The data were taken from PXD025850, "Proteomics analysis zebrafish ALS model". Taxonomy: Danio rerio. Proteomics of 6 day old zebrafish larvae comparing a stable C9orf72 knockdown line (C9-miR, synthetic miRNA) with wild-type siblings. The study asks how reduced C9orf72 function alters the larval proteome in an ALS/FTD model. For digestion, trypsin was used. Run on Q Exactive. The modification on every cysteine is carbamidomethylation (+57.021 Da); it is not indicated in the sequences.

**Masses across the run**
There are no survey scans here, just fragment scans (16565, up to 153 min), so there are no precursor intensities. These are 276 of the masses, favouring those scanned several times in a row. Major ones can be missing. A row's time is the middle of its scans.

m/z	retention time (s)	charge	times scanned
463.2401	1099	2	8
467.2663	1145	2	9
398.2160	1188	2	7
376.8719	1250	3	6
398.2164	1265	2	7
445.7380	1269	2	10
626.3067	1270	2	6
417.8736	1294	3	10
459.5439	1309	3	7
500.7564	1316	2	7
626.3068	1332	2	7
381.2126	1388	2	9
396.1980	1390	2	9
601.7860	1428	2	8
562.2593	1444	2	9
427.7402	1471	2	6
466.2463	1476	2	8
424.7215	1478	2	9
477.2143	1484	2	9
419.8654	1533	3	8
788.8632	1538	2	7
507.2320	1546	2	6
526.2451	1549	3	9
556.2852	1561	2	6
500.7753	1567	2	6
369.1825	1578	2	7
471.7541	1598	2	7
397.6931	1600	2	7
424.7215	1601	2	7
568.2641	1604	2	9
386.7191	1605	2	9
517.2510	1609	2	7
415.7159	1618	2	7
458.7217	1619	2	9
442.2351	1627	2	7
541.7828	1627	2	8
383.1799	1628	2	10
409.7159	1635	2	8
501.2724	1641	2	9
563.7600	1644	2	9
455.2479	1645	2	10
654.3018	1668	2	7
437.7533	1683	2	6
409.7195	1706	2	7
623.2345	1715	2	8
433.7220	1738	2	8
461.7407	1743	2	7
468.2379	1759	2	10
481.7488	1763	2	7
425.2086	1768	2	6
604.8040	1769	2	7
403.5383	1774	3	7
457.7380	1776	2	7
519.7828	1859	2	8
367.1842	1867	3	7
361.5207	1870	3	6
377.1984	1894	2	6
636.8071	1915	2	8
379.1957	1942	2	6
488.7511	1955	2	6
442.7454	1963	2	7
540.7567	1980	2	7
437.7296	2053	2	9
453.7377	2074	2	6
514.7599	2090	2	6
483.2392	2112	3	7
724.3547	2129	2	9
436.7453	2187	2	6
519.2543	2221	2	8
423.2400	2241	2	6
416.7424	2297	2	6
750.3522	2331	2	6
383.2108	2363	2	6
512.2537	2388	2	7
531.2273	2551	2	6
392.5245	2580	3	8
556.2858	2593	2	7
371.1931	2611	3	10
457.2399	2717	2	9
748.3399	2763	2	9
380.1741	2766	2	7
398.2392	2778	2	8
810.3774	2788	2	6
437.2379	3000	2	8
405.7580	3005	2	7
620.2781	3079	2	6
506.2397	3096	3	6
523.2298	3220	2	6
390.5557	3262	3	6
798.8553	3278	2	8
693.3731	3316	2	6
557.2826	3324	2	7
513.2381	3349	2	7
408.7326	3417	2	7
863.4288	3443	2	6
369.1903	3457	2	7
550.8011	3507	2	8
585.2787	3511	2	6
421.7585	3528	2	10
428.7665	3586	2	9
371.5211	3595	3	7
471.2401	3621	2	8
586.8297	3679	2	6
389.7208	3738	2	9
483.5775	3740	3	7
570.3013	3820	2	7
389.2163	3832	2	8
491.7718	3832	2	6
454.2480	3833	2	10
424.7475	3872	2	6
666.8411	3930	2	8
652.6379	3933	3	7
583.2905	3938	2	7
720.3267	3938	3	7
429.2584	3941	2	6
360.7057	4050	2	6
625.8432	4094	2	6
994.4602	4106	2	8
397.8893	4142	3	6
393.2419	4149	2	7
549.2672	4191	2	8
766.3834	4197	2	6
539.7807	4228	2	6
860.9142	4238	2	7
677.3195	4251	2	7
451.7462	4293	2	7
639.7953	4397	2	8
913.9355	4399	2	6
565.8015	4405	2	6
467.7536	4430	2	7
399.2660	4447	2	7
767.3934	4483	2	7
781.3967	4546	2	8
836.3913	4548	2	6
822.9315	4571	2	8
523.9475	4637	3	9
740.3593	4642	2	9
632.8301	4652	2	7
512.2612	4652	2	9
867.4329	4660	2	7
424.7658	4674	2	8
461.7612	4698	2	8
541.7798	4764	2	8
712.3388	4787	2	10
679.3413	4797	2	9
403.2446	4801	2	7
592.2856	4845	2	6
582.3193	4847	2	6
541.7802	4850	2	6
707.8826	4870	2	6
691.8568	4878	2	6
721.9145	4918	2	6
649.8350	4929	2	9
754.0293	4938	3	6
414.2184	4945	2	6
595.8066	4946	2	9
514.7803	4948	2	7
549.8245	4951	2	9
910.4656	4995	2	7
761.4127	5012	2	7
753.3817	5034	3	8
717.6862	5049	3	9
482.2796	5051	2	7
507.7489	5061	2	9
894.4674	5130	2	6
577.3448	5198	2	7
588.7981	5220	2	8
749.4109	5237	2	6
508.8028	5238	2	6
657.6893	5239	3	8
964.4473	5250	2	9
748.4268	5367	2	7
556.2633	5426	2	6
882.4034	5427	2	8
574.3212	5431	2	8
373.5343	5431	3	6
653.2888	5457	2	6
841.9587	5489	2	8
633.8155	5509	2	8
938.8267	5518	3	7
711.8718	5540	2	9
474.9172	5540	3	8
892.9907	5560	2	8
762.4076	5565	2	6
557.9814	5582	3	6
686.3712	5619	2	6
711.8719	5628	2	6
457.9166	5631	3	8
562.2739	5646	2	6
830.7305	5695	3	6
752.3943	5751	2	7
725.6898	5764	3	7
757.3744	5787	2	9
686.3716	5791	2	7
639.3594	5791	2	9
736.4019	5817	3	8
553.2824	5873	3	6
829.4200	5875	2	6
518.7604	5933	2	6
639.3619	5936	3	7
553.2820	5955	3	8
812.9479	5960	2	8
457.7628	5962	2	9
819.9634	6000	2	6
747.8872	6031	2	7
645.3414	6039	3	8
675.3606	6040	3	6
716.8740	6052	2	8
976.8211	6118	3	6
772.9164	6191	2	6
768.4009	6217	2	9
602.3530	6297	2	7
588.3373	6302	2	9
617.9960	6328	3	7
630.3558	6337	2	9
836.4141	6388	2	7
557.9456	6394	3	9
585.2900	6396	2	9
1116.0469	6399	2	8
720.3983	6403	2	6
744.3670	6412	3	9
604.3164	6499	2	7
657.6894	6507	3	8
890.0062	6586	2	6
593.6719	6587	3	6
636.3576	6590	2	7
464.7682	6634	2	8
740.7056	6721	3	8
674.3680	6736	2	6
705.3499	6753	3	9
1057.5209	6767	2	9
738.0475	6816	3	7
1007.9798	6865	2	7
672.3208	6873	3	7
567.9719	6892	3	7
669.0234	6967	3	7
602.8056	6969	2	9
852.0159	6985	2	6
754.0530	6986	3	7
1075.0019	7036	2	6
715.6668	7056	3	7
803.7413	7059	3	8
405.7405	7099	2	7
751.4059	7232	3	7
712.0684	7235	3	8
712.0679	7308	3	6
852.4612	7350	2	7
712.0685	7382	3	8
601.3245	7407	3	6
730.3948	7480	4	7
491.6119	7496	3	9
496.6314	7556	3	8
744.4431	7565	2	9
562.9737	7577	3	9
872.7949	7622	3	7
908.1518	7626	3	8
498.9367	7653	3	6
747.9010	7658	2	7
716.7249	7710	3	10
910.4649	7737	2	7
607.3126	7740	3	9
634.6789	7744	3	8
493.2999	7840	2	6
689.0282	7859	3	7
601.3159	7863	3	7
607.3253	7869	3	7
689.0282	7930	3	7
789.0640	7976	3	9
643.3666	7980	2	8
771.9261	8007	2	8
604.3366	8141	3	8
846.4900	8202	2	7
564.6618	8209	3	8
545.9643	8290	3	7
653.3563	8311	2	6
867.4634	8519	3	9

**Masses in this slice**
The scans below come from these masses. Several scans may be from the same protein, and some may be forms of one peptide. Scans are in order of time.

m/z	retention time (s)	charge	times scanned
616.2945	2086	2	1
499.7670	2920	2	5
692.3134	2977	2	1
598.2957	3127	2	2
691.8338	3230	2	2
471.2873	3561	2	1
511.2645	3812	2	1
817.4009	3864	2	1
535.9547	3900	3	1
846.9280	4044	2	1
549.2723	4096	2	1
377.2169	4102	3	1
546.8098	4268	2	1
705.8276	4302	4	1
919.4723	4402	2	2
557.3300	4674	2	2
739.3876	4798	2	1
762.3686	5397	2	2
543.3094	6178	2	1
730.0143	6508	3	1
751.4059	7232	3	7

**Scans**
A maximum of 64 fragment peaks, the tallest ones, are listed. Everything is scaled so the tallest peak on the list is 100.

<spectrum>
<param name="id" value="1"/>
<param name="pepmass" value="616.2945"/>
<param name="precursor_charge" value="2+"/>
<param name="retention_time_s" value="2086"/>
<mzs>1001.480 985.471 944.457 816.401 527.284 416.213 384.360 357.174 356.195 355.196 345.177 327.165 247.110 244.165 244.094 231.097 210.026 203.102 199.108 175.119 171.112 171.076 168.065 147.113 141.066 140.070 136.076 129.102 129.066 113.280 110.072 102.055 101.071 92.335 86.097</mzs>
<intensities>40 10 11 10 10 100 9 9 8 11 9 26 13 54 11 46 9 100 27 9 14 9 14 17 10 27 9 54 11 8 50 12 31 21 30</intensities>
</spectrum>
Suggested sequence: TEGGASGAEVEPK (90%)
Fragment assignments:
| m/z | ion |
|---|---|
| 147.113 | y1 |
| 244.165 | y2 |
| 816.401 | y8 |
| 944.457 | y10 |
| 1001.480 | y11 |
| 231.097 | b2 |
| 129.102 | y1-H2O |
| 355.196 | y3-H2O |
| 203.102 | a2 |
| 357.174 | int(GAEV) |
| 102.055 | immonium E |

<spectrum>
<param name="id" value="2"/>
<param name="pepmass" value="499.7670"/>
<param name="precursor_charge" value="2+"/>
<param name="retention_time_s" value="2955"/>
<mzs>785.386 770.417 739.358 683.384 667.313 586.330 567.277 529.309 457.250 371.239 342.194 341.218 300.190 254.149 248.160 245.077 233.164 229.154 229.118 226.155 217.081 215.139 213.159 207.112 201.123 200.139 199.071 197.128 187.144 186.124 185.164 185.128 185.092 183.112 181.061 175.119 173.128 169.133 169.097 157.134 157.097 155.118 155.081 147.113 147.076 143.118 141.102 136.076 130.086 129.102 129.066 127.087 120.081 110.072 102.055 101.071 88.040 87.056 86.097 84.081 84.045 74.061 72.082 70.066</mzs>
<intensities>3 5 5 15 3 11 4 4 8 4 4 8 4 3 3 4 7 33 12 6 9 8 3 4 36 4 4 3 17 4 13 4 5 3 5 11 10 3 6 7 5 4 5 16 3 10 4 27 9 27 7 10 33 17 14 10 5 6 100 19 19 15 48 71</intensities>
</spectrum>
Suggested sequence: DLSPGSAPVR (99%)
Fragment assignments:
| m/z | ion |
|---|---|
| 175.119 | y1 |
| 371.239 | y3 |
| 529.309 | y5 |
| 586.330 | y6 |
| 683.384 | y7 |
| 342.194 | y7²⁺ |
| 770.417 | y8 |
| 229.118 | b2 |
| 88.040 | a1 |
| 201.123 | a2 |
| 127.087 | int(PG-CO) |
| 141.102 | int(AP-CO) |
| 155.081 | int(PG) |
| 157.097 | int(SP-CO) |
| 169.097 | int(AP) |
| 169.133 | int(PV-CO) |
| 185.092 | int(SP) |
| 197.128 | int(PV) |
| 70.066 | immonium P |
| 72.082 | immonium V |
| 86.097 | immonium L/I |

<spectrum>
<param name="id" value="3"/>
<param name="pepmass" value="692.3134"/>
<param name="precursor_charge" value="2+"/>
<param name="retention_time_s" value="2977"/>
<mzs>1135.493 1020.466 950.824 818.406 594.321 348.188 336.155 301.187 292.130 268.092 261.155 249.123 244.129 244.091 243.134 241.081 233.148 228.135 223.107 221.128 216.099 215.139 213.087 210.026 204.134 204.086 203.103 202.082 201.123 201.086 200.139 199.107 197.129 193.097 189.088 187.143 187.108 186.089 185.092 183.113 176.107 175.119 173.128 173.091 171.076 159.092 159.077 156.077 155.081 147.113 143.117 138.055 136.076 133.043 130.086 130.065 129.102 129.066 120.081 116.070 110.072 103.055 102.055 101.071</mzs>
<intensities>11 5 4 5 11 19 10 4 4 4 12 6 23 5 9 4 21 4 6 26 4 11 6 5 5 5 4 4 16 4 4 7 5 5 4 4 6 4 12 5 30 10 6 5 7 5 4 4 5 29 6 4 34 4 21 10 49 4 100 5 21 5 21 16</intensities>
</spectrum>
Suggested sequence: FTDDSSHFVSGGK (99%)
Fragment assignments:
| m/z | ion |
|---|---|
| 147.113 | y1 |
| 204.134 | y2 |
| 261.155 | y3 |
| 348.188 | y4 |
| 594.321 | y6 |
| 818.406 | y8 |
| 1020.466 | y10 |
| 1135.493 | y11 |
| 249.123 | b2 |
| 129.102 | y1-H2O |
| 130.086 | y1-NH3 |
| 187.108 | y2-NH3 |
| 244.129 | y3-NH3 |
| 221.128 | a2 |
| 336.155 | a3 |
| 202.082 | int(SGG) |
| 110.072 | immonium H |
| 120.081 | immonium F |

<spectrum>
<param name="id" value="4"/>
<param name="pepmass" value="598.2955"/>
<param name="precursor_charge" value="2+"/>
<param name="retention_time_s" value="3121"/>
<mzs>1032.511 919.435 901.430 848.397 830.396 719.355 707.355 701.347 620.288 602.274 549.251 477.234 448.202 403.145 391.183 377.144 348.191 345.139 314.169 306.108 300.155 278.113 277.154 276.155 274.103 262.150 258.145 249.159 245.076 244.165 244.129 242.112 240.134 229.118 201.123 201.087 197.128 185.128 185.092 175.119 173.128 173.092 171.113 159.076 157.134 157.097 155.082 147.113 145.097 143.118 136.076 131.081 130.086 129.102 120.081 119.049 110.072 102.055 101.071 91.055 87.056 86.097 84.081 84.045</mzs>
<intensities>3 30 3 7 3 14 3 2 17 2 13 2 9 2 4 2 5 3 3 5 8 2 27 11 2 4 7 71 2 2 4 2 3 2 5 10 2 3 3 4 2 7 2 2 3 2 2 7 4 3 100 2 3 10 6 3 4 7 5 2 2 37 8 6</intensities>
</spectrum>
Suggested sequence: YLAEVATGDEK (99%)
Fragment assignments:
| m/z | ion |
|---|---|
| 147.113 | y1 |
| 276.155 | y2 |
| 391.183 | y3 |
| 448.202 | y4 |
| 549.251 | y5 |
| 620.288 | y6 |
| 719.355 | y7 |
| 848.397 | y8 |
| 919.435 | y9 |
| 1032.511 | y10 |
| 277.154 | b2 |
| 348.191 | b3 |
| 477.234 | b4 |
| 129.102 | y1-H2O |
| 130.086 | y1-NH3 |
| 258.145 | y2-H2O |
| 602.274 | y6-H2O |
| 701.347 | y7-H2O |
| 901.430 | y9-H2O |
| 249.159 | a2 |
| 131.081 | int(TG-CO) |
| 143.118 | int(VA-CO) |
| 145.097 | int(AT-CO) |
| 155.082 | int(AT-H2O) |
| 157.134 | int(LA-CO) |
| 159.076 | int(TG) |
| 171.113 | int(VA) |
| 173.092 | int(AT) |
| 185.128 | int(LA) |
| 201.087 | int(AE) |
| 201.123 | int(EV-CO) |
| 229.118 | int(EV) |
| 245.076 | int(DE) |
| 274.103 | int(TGD) |
| 300.155 | int(AEV) |
| 314.169 | int(LAE) |
| 345.139 | int(ATGD) |
| 403.145 | int(TGDE) |
| 84.045 | immonium E-H2O |
| 84.081 | immonium K-NH3 |
| 86.097 | immonium L/I |
| 102.055 | immonium E |
| 136.076 | immonium Y |

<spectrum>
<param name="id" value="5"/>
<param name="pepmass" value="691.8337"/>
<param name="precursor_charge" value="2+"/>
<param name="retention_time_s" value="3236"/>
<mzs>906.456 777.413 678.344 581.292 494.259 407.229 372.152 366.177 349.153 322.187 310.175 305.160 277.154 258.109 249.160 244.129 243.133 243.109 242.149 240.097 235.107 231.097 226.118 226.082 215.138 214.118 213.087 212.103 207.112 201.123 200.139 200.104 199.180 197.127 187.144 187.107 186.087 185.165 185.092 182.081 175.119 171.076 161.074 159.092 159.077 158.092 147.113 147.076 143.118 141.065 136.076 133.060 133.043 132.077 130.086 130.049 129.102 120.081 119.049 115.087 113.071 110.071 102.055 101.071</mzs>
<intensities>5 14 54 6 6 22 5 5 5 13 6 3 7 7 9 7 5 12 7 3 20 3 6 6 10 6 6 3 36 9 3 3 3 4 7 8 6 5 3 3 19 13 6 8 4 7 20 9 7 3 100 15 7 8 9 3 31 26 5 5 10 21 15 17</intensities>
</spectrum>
Suggested sequence: YANQEVPSSPYK (99%)
Fragment assignments:
| m/z | ion |
|---|---|
| 147.113 | y1 |
| 310.175 | y2 |
| 407.229 | y3 |
| 494.259 | y4 |
| 581.292 | y5 |
| 678.344 | y6 |
| 777.413 | y7 |
| 906.456 | y8 |
| 235.107 | b2 |
| 349.153 | b3 |
| 129.102 | y1-H2O |
| 130.086 | y1-NH3 |
| 207.112 | a2 |
| 158.092 | int(AN-CO) |
| 185.092 | int(PS) |
| 186.087 | int(AN) |
| 197.127 | int(VP) |
| 240.097 | int(QE-H2O) |
| 243.109 | int(NQ) |
| 258.109 | int(QE) |
| 372.152 | int(NQE) |
| 101.071 | immonium Q |
| 102.055 | immonium E |
| 136.076 | immonium Y |

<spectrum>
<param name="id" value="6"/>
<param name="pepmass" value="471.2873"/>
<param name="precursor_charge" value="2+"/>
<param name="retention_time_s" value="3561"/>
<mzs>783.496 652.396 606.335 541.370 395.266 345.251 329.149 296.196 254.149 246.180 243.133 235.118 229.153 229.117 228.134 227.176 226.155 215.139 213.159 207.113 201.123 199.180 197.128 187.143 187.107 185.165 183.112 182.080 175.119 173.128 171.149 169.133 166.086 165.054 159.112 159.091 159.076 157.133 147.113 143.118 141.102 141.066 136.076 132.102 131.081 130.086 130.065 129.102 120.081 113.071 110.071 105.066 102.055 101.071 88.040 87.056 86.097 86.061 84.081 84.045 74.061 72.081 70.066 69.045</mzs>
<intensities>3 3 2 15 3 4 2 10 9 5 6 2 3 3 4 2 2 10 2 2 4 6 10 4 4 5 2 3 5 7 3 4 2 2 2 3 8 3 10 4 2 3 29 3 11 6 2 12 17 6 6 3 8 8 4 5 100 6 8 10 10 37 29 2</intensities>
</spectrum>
Suggested sequence: GTLEPVVVK (99%)
Fragment assignments:
| m/z | ion |
|---|---|
| 147.113 | y1 |
| 246.180 | y2 |
| 345.251 | y3 |
| 541.370 | y5 |
| 783.496 | y7 |
| 159.076 | b2 |
| 129.102 | y1-H2O |
| 130.086 | y1-NH3 |
| 229.153 | y2-NH3 |
| 652.396 | y6-H2O |
| 141.066 | b2-H2O |
| 254.149 | b3-H2O |
| 131.081 | a2 |
| 169.133 | int(PV-CO) |
| 187.143 | int(TL-CO) |
| 197.128 | int(PV) |
| 215.139 | int(TL) |
| 243.133 | int(LE) |
| 296.196 | int(PVV) |
| 395.266 | int(PVVV) |
| 70.066 | immonium P |
| 72.081 | immonium V |
| 74.061 | immonium T |
| 84.045 | immonium E-H2O |
| 84.081 | immonium K-NH3 |
| 86.097 | immonium L/I |
| 102.055 | immonium E |

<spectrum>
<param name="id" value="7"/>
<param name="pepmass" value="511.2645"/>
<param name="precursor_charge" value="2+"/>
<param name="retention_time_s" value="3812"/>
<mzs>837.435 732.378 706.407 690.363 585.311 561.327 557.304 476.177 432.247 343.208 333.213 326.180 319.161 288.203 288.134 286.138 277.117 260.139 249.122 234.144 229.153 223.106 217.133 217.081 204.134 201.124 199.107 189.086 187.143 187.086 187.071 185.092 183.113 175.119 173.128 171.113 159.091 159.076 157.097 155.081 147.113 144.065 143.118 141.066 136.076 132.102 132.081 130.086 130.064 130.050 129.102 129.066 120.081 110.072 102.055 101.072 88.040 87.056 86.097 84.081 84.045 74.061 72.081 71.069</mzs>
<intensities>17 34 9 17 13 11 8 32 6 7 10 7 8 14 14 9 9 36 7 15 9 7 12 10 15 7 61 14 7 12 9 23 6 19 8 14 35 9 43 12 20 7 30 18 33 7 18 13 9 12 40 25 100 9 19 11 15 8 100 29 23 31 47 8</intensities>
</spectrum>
Suggested sequence: SPFEVEVSK (99%)
Fragment assignments:
| m/z | ion |
|---|---|
| 147.113 | y1 |
| 234.144 | y2 |
| 333.213 | y3 |
| 561.327 | y5 |
| 690.363 | y6 |
| 837.435 | y7 |
| 185.092 | b2 |
| 129.102 | y1-H2O |
| 130.086 | y1-NH3 |
| 157.097 | a2 |
| 72.081 | immonium V |
| 84.045 | immonium E-H2O |
| 84.081 | immonium K-NH3 |
| 102.055 | immonium E |
| 120.081 | immonium F |

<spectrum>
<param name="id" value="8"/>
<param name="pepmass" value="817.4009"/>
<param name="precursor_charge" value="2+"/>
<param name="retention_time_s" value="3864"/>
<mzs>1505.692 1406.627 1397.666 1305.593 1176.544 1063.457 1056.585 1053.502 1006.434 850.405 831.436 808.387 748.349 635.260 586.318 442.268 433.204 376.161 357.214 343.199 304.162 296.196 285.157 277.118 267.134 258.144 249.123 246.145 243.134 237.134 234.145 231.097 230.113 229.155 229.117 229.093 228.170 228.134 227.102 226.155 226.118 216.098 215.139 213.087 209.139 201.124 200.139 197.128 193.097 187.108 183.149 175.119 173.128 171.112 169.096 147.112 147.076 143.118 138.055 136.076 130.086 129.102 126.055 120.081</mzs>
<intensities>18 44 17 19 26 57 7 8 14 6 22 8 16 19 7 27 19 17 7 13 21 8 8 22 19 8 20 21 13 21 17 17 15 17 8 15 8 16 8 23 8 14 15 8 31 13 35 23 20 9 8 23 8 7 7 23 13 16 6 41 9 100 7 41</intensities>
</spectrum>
Suggested sequence: KVTELGEELSDEER (99%)
Fragment assignments:
| m/z | ion |
|---|---|
| 175.119 | y1 |
| 304.162 | y2 |
| 433.204 | y3 |
| 635.260 | y5 |
| 748.349 | y6 |
| 1006.434 | y8 |
| 1063.457 | y9 |
| 1176.544 | y10 |
| 1305.593 | y11 |
| 1406.627 | y12 |
| 1505.692 | y13 |
| 228.170 | b2 |
| 808.387 | prec-H2O²⁺ |

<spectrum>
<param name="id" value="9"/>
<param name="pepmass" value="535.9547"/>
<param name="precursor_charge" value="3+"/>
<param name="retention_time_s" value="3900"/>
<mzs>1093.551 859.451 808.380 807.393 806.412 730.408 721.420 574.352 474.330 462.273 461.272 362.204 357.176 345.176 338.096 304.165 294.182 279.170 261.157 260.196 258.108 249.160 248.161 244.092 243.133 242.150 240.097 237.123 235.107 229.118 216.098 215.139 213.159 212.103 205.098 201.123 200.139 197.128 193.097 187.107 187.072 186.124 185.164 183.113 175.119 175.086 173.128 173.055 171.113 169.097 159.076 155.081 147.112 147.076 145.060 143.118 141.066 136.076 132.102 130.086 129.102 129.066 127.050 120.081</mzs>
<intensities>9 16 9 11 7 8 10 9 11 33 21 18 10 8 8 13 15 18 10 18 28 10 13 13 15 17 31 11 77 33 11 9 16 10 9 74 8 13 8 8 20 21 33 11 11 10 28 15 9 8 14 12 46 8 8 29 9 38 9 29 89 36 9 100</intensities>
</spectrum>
Suggested sequence: VEVGKDQEFIVNTK (99%)
Fragment assignments:
| m/z | ion |
|---|---|
| 147.112 | y1 |
| 248.161 | y2 |
| 362.204 | y3 |
| 461.272 | y4 |
| 574.352 | y5 |
| 721.420 | y6 |
| 1093.551 | y9 |
| 229.118 | b2 |
| 129.102 | y1-H2O |
| 130.086 | y1-NH3 |
| 345.176 | y3-NH3 |
| 279.170 | y5-NH3²⁺ |
| 201.123 | a2 |
| 120.081 | immonium F |

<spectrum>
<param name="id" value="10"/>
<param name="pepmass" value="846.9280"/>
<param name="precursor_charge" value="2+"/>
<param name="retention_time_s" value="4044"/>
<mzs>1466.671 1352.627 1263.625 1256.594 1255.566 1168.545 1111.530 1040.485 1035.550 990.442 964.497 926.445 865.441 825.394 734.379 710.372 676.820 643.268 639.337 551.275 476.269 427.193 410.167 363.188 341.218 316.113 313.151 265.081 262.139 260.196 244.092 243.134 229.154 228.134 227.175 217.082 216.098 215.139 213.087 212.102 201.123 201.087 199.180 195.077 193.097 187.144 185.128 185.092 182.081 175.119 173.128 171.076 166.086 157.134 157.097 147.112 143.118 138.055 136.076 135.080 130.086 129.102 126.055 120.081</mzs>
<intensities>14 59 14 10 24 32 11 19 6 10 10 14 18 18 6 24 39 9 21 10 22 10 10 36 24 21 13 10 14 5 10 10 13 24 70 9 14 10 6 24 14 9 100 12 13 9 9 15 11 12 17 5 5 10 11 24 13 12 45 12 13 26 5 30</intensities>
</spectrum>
Suggested sequence: IINPSGANTDAYITDK (99%)
Fragment assignments:
| m/z | ion |
|---|---|
| 147.112 | y1 |
| 262.139 | y2 |
| 363.188 | y3 |
| 476.269 | y4 |
| 639.337 | y5 |
| 710.372 | y6 |
| 825.394 | y7 |
| 926.445 | y8 |
| 1040.485 | y9 |
| 1111.530 | y10 |
| 1168.545 | y11 |
| 1255.566 | y12 |
| 1352.627 | y13 |
| 676.820 | y13²⁺ |
| 1466.671 | y14 |
| 227.175 | b2 |
| 341.218 | b3 |
| 129.102 | y1-H2O |
| 130.086 | y1-NH3 |
| 199.180 | a2 |
| 157.097 | int(PS-CO) |
| 185.092 | int(PS) |
| 187.144 | int(IT-CO) |
| 212.102 | int(NP) |
| 215.139 | int(IT) |
| 216.098 | int(NT) |
| 217.082 | int(TD) |
| 228.134 | int(IN) |
| 313.151 | int(PSGA) |
| 427.193 | int(PSGAN) |
| 136.076 | immonium Y |

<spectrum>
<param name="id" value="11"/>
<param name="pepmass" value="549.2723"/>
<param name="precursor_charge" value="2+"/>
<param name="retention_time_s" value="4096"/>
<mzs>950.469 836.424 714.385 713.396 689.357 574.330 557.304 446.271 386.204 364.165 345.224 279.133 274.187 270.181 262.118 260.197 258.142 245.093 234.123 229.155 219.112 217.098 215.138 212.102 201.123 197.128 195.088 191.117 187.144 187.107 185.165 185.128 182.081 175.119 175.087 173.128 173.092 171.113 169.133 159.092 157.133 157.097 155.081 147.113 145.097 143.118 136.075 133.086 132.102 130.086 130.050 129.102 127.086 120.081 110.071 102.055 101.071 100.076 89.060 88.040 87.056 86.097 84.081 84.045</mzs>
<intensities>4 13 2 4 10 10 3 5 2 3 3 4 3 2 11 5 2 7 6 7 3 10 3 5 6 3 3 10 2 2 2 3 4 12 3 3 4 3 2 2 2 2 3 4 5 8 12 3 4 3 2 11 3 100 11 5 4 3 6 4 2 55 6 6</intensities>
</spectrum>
Suggested sequence: FNFDQTAVR (99%)
Fragment assignments:
| m/z | ion |
|---|---|
| 175.119 | y1 |
| 274.187 | y2 |
| 345.224 | y3 |
| 446.271 | y4 |
| 574.330 | y5 |
| 689.357 | y6 |
| 836.424 | y7 |
| 950.469 | y8 |
| 262.118 | b2 |
| 557.304 | y5-NH3 |
| 245.093 | b2-NH3 |
| 234.123 | a2 |
| 143.118 | int(AV-CO) |
| 145.097 | int(TA-CO) |
| 155.081 | int(TA-H2O) |
| 171.113 | int(AV) |
| 173.092 | int(TA) |
| 84.045 | immonium Q-NH3 |
| 87.056 | immonium N |
| 88.040 | immonium D |
| 101.071 | immonium Q |
| 120.081 | immonium F |

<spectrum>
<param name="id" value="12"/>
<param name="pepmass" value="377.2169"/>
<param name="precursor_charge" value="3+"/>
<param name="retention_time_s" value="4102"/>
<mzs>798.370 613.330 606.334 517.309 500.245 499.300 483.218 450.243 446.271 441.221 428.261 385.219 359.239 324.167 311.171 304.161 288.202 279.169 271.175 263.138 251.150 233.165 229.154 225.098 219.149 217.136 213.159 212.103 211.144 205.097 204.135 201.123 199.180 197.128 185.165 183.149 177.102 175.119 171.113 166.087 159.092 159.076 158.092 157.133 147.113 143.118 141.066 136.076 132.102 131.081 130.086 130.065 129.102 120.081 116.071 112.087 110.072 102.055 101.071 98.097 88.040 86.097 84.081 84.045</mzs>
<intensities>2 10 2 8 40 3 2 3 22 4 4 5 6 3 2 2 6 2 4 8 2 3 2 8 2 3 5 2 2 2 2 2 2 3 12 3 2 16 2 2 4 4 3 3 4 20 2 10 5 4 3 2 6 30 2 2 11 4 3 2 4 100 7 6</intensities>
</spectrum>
Suggested sequence: RLDDLASAIR (99%)
Fragment assignments:
| m/z | ion |
|---|---|
| 175.119 | y1 |
| 288.202 | y2 |
| 359.239 | y3 |
| 446.271 | y4 |
| 517.309 | y5 |
| 385.219 | b3 |
| 500.245 | b4 |
| 613.330 | b5 |
| 158.092 | y1-NH3 |
| 271.175 | y2-NH3 |
| 428.261 | y4-H2O |
| 499.300 | y5-H2O |
| 483.218 | b4-NH3 |
| 131.081 | int(AS-CO) |
| 141.066 | int(AS-H2O) |
| 159.076 | int(AS) |
| 86.097 | immonium L/I |
| 88.040 | immonium D |
| 112.087 | immonium R-NH3 |

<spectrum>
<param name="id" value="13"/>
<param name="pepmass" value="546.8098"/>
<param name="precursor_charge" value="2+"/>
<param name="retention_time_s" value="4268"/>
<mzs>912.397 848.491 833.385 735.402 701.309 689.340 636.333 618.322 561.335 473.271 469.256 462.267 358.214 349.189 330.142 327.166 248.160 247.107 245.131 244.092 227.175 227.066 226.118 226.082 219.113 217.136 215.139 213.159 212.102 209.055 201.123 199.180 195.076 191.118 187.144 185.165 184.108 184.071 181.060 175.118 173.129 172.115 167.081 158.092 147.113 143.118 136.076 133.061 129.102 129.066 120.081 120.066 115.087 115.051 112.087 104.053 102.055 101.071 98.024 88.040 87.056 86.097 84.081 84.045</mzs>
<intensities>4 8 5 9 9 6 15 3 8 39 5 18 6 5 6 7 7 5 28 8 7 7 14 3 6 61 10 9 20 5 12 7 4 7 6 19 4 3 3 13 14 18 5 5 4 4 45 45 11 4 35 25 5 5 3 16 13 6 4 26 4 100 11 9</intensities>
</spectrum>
Suggested sequence: MLIVYPQTK (99%)
Fragment assignments:
| m/z | ion |
|---|---|
| 147.113 | y1 |
| 248.160 | y2 |
| 473.271 | y4 |
| 636.333 | y5 |
| 735.402 | y6 |
| 848.491 | y7 |
| 245.131 | b2 |
| 358.214 | b3 |
| 129.102 | y1-H2O |
| 618.322 | y5-H2O |
| 217.136 | a2 |
| 185.165 | int(IV-CO) |
| 199.180 | int(LI-CO) |
| 213.159 | int(IV) |
| 226.118 | int(PQ) |
| 227.175 | int(LI) |
| 327.166 | int(PQT) |
| 84.045 | immonium Q-NH3 |
| 84.081 | immonium K-NH3 |
| 86.097 | immonium L/I |
| 101.071 | immonium Q |
| 104.053 | immonium M |
| 136.076 | immonium Y |

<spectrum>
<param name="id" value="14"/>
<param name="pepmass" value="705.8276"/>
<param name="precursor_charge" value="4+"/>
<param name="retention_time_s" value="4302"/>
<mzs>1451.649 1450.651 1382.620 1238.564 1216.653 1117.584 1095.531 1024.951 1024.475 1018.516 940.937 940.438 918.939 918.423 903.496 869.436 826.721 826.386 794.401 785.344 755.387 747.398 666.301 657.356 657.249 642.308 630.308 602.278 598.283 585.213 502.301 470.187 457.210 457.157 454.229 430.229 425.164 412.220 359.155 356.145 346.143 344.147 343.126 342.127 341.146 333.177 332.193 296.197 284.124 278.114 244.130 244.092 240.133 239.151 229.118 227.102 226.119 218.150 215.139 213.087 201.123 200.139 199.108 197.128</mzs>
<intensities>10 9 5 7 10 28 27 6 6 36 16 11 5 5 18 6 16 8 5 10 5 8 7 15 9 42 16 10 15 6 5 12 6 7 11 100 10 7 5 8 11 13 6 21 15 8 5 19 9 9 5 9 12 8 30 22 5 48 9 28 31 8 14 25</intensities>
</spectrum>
Suggested sequence: IDDPEDQKPEEWDKPENIPDPDAK (90%)
Fragment assignments:
| m/z | ion |
|---|---|
| 218.150 | y2 |
| 333.177 | y3 |
| 430.229 | y4 |
| 642.308 | y6 |
| 755.387 | y7 |
| 869.436 | y8 |
| 1095.531 | y10 |
| 940.438 | y16²⁺ |
| 826.386 | y21³⁺ |
| 229.118 | b2 |
| 344.147 | b3 |
| 200.139 | y2-H2O |
| 412.220 | y4-H2O |
| 201.123 | a2 |
| 284.124 | int(PDA) |
| 341.146 | int(PEN) |
| 342.127 | int(DPE) |
| 356.145 | int(PEE) |
| 425.164 | int(PDPD) |
| 454.229 | int(PENI) |
| 457.157 | int(DDPE) |
| 470.187 | int(PEDQ) |
| 598.283 | int(PEDQK) |
| 657.249 | int(PEEWD) |
| 785.344 | int(PEEWDK) |
| 826.721 | y21³⁺ isotope |
| 940.937 | y16²⁺ isotope |

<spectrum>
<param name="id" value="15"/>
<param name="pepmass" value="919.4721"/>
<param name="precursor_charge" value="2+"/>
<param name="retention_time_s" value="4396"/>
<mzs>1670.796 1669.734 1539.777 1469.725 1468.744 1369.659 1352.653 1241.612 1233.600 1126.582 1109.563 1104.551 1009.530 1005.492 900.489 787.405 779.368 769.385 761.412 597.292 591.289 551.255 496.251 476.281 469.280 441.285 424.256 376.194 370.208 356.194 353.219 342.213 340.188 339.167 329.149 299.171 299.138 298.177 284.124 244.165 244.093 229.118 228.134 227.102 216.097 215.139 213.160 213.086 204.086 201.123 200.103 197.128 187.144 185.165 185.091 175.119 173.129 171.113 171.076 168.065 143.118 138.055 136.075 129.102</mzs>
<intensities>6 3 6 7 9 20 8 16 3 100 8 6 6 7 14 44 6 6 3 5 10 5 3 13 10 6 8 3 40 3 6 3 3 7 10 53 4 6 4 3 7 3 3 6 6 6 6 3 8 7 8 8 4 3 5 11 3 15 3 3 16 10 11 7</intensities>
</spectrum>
Suggested sequence: GLQAVQDPELPVTNSNR (99%)
Fragment assignments:
| m/z | ion |
|---|---|
| 175.119 | y1 |
| 376.194 | y3 |
| 591.289 | y5 |
| 787.405 | y7 |
| 900.489 | y8 |
| 1126.582 | y10 |
| 1241.612 | y11 |
| 1369.659 | y12 |
| 1468.744 | y13 |
| 1539.777 | y14 |
| 171.113 | b2 |
| 299.171 | b3 |
| 370.208 | b4 |
| 469.280 | b5 |
| 1109.563 | y10-NH3 |
| 1352.653 | y12-NH3 |
| 143.118 | a2 |
| 342.213 | a4 |
| 441.285 | a5 |
| 173.129 | int(VT-CO) |
| 185.091 | int(DP-CO) |
| 197.128 | int(PV) |
| 200.103 | int(QA) |
| 201.123 | int(VT) |
| 213.086 | int(DP) |
| 216.097 | int(TN) |
| 227.102 | int(PE) |
| 228.134 | int(VQ) |
| 244.093 | int(QD) |
| 298.177 | int(PVT) |
| 340.188 | int(PEL) |

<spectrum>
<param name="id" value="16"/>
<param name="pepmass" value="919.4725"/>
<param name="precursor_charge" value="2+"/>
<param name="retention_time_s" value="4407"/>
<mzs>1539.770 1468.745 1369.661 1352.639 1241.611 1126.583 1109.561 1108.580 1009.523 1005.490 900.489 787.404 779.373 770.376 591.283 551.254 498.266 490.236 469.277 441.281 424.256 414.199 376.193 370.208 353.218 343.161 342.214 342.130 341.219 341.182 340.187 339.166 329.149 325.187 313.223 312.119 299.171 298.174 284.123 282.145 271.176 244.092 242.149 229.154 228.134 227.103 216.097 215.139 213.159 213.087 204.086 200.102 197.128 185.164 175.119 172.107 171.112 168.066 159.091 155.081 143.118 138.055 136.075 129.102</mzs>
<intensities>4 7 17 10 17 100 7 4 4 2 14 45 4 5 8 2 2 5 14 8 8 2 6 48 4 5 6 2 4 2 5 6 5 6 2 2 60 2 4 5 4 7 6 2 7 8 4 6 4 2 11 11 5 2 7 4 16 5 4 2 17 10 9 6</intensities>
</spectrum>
The same precursor as scan 15 and at about the same time. The peaks in common include scan 15's y5, y7, y8, y10, y11, y12, y13 and y14.
Suggested sequence: GLQAVQDPELPVTNSNR (99%)
Fragment assignments:
| m/z | ion |
|---|---|
| 175.119 | y1 |
| 376.193 | y3 |
| 490.236 | y4 |
| 591.283 | y5 |
| 787.404 | y7 |
| 900.489 | y8 |
| 1126.583 | y10 |
| 1241.611 | y11 |
| 1369.661 | y12 |
| 1468.745 | y13 |
| 1539.770 | y14 |
| 171.112 | b2 |
| 299.171 | b3 |
| 370.208 | b4 |
| 469.277 | b5 |
| 1108.580 | y10-H2O |
| 1109.561 | y10-NH3 |
| 1352.639 | y12-NH3 |
| 282.145 | b3-NH3 |
| 143.118 | a2 |
| 271.176 | a3 |
| 342.214 | a4 |
| 441.281 | a5 |
| 172.107 | int(QA-CO) |
| 197.128 | int(PV) |
| 200.102 | int(QA) |
| 213.087 | int(DP) |
| 216.097 | int(TN) |
| 227.103 | int(PE) |
| 228.134 | int(VQ) |
| 242.149 | int(LQ) |
| 244.092 | int(QD) |
| 298.174 | int(PVT) |
| 340.187 | int(PEL) |
| 342.130 | int(DPE) |
| 343.161 | int(VQD) |
| 414.199 | int(AVQD) |

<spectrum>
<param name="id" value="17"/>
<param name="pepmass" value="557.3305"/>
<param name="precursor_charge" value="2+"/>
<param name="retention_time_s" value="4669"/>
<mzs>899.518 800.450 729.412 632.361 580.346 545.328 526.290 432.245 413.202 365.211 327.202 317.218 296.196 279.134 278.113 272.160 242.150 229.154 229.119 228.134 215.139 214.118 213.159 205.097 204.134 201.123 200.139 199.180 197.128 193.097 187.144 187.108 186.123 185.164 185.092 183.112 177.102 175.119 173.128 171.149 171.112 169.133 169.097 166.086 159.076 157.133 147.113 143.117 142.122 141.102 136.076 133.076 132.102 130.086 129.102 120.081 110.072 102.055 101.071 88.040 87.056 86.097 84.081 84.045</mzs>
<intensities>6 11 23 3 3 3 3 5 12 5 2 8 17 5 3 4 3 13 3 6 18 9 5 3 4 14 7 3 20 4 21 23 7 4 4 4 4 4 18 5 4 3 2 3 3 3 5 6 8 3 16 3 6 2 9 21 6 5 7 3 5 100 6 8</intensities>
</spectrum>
Suggested sequence: ITVAPSLDLGK (99%)
Fragment assignments:
| m/z | ion |
|---|---|
| 147.113 | y1 |
| 204.134 | y2 |
| 317.218 | y3 |
| 432.245 | y4 |
| 545.328 | y5 |
| 632.361 | y6 |
| 729.412 | y7 |
| 365.211 | y7²⁺ |
| 800.450 | y8 |
| 899.518 | y9 |
| 215.139 | b2 |
| 129.102 | y1-H2O |
| 130.086 | y1-NH3 |
| 186.123 | y2-H2O |
| 187.108 | y2-NH3 |
| 197.128 | b2-H2O |
| 296.196 | b3-H2O |
| 187.144 | a2 |
| 141.102 | int(AP-CO) |
| 143.117 | int(VA-CO) |
| 169.097 | int(AP) |
| 171.112 | int(VA) |
| 173.128 | int(TV-CO) |
| 183.112 | int(TV-H2O) |
| 185.092 | int(PS) |
| 201.123 | int(TV) |
| 229.119 | int(LD) |
| 272.160 | int(TVA) |
| 413.202 | int(PSLD) |
| 526.290 | int(PSLDL) |
| 84.081 | immonium K-NH3 |
| 86.097 | immonium L/I |
| 88.040 | immonium D |

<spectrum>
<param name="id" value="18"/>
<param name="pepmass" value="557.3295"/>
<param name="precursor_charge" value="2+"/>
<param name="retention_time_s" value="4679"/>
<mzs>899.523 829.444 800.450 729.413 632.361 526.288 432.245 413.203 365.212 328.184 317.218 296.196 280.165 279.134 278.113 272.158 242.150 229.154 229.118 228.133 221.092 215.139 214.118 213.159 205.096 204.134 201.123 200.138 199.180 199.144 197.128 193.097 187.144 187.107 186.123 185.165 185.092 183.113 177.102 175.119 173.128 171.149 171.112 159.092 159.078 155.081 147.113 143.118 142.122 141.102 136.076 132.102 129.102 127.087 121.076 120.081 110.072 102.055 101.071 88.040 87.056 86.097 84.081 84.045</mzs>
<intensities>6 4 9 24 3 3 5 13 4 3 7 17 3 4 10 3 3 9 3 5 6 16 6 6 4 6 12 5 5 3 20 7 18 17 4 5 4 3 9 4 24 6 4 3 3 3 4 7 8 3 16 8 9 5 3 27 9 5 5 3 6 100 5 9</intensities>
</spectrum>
Same precursor as scan 17 and at about the same time. The peaks in common include that scan's y2, y3, y4, y6, y7, y7²⁺, y8 and y9.
Suggested sequence: ITVAPSLDLGK (99%)
Fragment assignments:
| m/z | ion |
|---|---|
| 147.113 | y1 |
| 204.134 | y2 |
| 317.218 | y3 |
| 432.245 | y4 |
| 632.361 | y6 |
| 729.413 | y7 |
| 365.212 | y7²⁺ |
| 800.450 | y8 |
| 899.523 | y9 |
| 215.139 | b2 |
| 129.102 | y1-H2O |
| 186.123 | y2-H2O |
| 187.107 | y2-NH3 |
| 197.128 | b2-H2O |
| 296.196 | b3-H2O |
| 187.144 | a2 |
| 143.118 | int(VA-CO) |
| 171.112 | int(VA) |
| 173.128 | int(TV-CO) |
| 183.113 | int(TV-H2O) |
| 185.092 | int(PS) |
| 201.123 | int(TV) |
| 229.118 | int(LD) |
| 272.158 | int(TVA) |
| 413.203 | int(PSLD) |
| 526.288 | int(PSLDL) |
| 84.081 | immonium K-NH3 |
| 86.097 | immonium L/I |
| 88.040 | immonium D |

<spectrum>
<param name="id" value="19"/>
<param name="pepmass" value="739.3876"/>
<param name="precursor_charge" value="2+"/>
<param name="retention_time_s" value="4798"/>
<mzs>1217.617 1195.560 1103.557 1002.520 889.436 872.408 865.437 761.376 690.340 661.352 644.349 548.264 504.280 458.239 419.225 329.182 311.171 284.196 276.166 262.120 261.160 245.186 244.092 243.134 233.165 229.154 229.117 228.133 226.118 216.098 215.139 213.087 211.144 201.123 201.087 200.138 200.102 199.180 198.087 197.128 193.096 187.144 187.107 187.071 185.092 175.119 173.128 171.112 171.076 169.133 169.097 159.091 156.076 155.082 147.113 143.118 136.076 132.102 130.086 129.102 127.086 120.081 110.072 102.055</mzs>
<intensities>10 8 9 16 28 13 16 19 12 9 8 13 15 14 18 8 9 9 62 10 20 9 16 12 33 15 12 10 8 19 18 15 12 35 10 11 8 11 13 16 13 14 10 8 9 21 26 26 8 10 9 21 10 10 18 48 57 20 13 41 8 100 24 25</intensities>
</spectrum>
Suggested sequence: GILSNQGFLEGSQK (99%)
Fragment assignments:
| m/z | ion |
|---|---|
| 147.113 | y1 |
| 419.225 | y4 |
| 548.264 | y5 |
| 661.352 | y6 |
| 865.437 | y8 |
| 171.112 | b2 |
| 284.196 | b3 |
| 129.102 | y1-H2O |
| 130.086 | y1-NH3 |
| 143.118 | a2 |
| 102.055 | immonium E |
| 120.081 | immonium F |

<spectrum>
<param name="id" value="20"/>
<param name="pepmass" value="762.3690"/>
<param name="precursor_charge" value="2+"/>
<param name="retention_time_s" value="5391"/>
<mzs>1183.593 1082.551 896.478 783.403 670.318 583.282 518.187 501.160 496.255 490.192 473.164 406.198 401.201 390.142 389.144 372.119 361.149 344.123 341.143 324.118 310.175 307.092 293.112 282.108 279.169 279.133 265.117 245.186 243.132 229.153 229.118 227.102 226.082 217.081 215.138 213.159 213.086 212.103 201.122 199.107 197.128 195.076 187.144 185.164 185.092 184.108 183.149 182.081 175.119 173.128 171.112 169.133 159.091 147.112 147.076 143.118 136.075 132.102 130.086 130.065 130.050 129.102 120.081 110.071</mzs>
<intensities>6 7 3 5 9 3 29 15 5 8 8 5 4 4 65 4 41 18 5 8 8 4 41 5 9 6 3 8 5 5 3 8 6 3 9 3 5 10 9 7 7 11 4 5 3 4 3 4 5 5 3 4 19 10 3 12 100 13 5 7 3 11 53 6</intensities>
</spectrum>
Suggested sequence: NPETGELISSWYK (99%)
Fragment assignments:
| m/z | ion |
|---|---|
| 147.112 | y1 |
| 310.175 | y2 |
| 496.255 | y3 |
| 583.282 | y4 |
| 670.318 | y5 |
| 783.403 | y6 |
| 896.478 | y7 |
| 1082.551 | y9 |
| 1183.593 | y10 |
| 212.103 | b2 |
| 341.143 | b3 |
| 129.102 | y1-H2O |
| 130.086 | y1-NH3 |
| 195.076 | b2-NH3 |
| 324.118 | b3-NH3 |
| 184.108 | a2 |
| 361.149 | int(SSW) |
| 401.201 | int(TGEL) |
| 136.075 | immonium Y |
| 159.091 | immonium W |

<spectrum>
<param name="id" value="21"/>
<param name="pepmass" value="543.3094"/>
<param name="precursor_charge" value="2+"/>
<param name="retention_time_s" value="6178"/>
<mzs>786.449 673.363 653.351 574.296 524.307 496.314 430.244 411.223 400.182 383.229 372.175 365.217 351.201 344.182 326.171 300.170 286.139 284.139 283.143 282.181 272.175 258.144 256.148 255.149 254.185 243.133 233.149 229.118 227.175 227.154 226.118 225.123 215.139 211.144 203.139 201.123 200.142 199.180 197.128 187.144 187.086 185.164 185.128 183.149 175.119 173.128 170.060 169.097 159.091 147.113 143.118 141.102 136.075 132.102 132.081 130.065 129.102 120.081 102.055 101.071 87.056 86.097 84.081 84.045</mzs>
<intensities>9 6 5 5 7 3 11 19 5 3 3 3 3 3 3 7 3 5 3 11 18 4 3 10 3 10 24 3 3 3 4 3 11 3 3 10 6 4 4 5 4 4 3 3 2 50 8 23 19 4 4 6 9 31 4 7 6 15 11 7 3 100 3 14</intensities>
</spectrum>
Suggested sequence: WLLVGSPWK (99%)
Fragment assignments:
| m/z | ion |
|---|---|
| 147.113 | y1 |
| 430.244 | y3 |
| 574.296 | y5 |
| 673.363 | y6 |
| 786.449 | y7 |
| 300.170 | b2 |
| 129.102 | y1-H2O |
| 272.175 | a2 |
| 84.081 | immonium K-NH3 |
| 86.097 | immonium L/I |
| 159.091 | immonium W |

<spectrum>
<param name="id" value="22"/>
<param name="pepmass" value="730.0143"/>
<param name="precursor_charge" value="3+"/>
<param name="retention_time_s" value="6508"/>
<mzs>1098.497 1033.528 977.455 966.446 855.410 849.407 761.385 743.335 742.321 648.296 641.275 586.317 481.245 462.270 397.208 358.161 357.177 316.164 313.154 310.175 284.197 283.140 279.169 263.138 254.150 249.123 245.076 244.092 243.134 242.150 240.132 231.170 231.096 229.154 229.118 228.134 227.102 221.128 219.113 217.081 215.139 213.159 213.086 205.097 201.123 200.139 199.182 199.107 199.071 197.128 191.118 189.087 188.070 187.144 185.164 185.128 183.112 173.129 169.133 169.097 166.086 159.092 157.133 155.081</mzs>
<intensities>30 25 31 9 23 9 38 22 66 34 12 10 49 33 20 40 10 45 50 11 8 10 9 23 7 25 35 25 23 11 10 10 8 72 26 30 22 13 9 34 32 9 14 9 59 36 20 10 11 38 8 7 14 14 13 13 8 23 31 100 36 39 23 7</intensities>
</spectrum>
Suggested sequence: KAFDDAISELDQLTEDSYK (99%)
Fragment assignments:
| m/z | ion |
|---|---|
| 310.175 | y2 |
| 397.208 | y3 |
| 199.107 | y3²⁺ |
| 641.275 | y5 |
| 742.321 | y6 |
| 855.410 | y7 |
| 1098.497 | y9 |
| 200.139 | b2 |
| 648.296 | b6 |
| 761.385 | b7 |
| 977.455 | b9 |
| 966.446 | y8-NH3 |
| 183.112 | b2-NH3 |
| 357.177 | int(LDQ) |
| 358.161 | int(ELD) |

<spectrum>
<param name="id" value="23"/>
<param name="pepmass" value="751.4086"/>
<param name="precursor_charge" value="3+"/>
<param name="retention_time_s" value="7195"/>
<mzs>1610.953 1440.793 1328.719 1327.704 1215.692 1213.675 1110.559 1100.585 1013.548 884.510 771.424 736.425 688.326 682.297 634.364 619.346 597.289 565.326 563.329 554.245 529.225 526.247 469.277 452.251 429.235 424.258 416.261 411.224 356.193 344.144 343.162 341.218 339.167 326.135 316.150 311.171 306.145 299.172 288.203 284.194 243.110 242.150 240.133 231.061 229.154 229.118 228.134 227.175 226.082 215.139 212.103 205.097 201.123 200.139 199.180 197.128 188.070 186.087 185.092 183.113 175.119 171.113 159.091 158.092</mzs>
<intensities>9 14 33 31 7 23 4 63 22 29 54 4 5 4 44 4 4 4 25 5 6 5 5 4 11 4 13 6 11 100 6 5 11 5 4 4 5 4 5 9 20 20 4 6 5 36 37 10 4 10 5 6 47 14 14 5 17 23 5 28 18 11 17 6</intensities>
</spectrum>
Suggested sequence: IDDLNAGLLNLSELHAFQLR (99%)
Fragment assignments:
| m/z | ion |
|---|---|
| 175.119 | y1 |
| 288.203 | y2 |
| 416.261 | y3 |
| 563.329 | y4 |
| 634.364 | y5 |
| 771.424 | y6 |
| 884.510 | y7 |
| 1013.548 | y8 |
| 1100.585 | y9 |
| 1213.675 | y10 |
| 1327.704 | y11 |
| 1440.793 | y12 |
| 229.118 | b2 |
| 344.144 | b3 |
| 158.092 | y1-NH3 |
| 326.135 | b3-H2O |
| 554.245 | b5-NH3 |
| 682.297 | b7-NH3 |
| 201.123 | a2 |
| 316.150 | a3 |
| 171.113 | int(GL) |
| 186.087 | int(NA) |
| 199.180 | int(LL-CO) |
| 200.139 | int(LN-CO) |
| 227.175 | int(LL) |
| 228.134 | int(LN) |
| 231.061 | int(DD) |
| 242.150 | int(QL) |
| 243.110 | int(NAG) |
| 284.194 | int(GLL) |
| 299.172 | int(LNA) |
| 341.218 | int(LLN) |
| 343.162 | int(DLN) |
| 356.193 | int(LNAG) |
| 1328.719 | y11 isotope |

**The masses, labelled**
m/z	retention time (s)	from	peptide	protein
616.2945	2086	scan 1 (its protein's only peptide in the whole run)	TEGGASGAEVEPK	ubxn4 (rests on one peptide)
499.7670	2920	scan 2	DLSPGSAPVR	hbae1.1
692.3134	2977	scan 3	FTDDSSHFVSGGK	wdr18
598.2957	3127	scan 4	YLAEVATGDEK	ywhaz
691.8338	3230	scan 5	YANQEVPSSPYK	flnca
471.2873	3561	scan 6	GTLEPVVVK	flnca
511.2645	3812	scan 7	SPFEVEVSK	flnca
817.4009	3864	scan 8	KVTELGEELSDEER	ywhaz
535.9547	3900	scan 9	VEVGKDQEFIVNTK	flnca
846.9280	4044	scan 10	IINPSGANTDAYITDK	flnca
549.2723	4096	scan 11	FNFDQTAVR	dpp3
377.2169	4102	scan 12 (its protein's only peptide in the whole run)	RLDDLASAIR	cox5aa (rests on one peptide)
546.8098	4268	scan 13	MLIVYPQTK	hbae1.1
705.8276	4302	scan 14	IDDPEDQKPEEWDKPENIPDPDAK	calr
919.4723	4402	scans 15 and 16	GLQAVQDPELPVTNSNR	slc12a5b
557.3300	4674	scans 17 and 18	ITVAPSLDLGK	flnca
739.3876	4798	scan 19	GILSNQGFLEGSQK	itga2.2
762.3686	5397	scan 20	NPETGELISSWYK	dpp3
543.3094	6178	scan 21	WLLVGSPWK	itga2.2
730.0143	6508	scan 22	KAFDDAISELDQLTEDSYK	ywhaz
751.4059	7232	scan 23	IDDLNAGLLNLSELHAFQLR	hbae1.1

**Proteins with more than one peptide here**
- Scans 2, 13 and 23: 3 peptides of Embryonic alpha globin e1 (hbae1.1, Q7ZT21). These scans cover residues 33-41, 49-58 and 75-94 of its 143 residues.
- Scans 4, 8 and 22: 3 peptides of 14-3-3 protein zeta/delta (ywhaz, B8JLJ3). These scans cover residues 28-41, 127-137 and 193-211 of its 244 residues.
- Scans 5, 6, 7, 9, 10, 17 and 18: 6 peptides of Filamin-C isoform X1 (flnca, A0AC58IZ27). These scans cover residues 584-592, 983-993, 1003-1016, 1318-1333, 1512-1520 and 1545-1556 of its 2720 residues.
- Scans 11 and 20: 2 peptides of Dipeptidyl peptidase 3 (dpp3, Q6DI20). These scans cover residues 469-490 of its 727 residues.
- Scans 19 and 21: 2 peptides of Integrin alpha-2 isoform X1 (itga2.2, F1QC06). These scans cover residues 62-70 and 537-550 of its 1197 residues.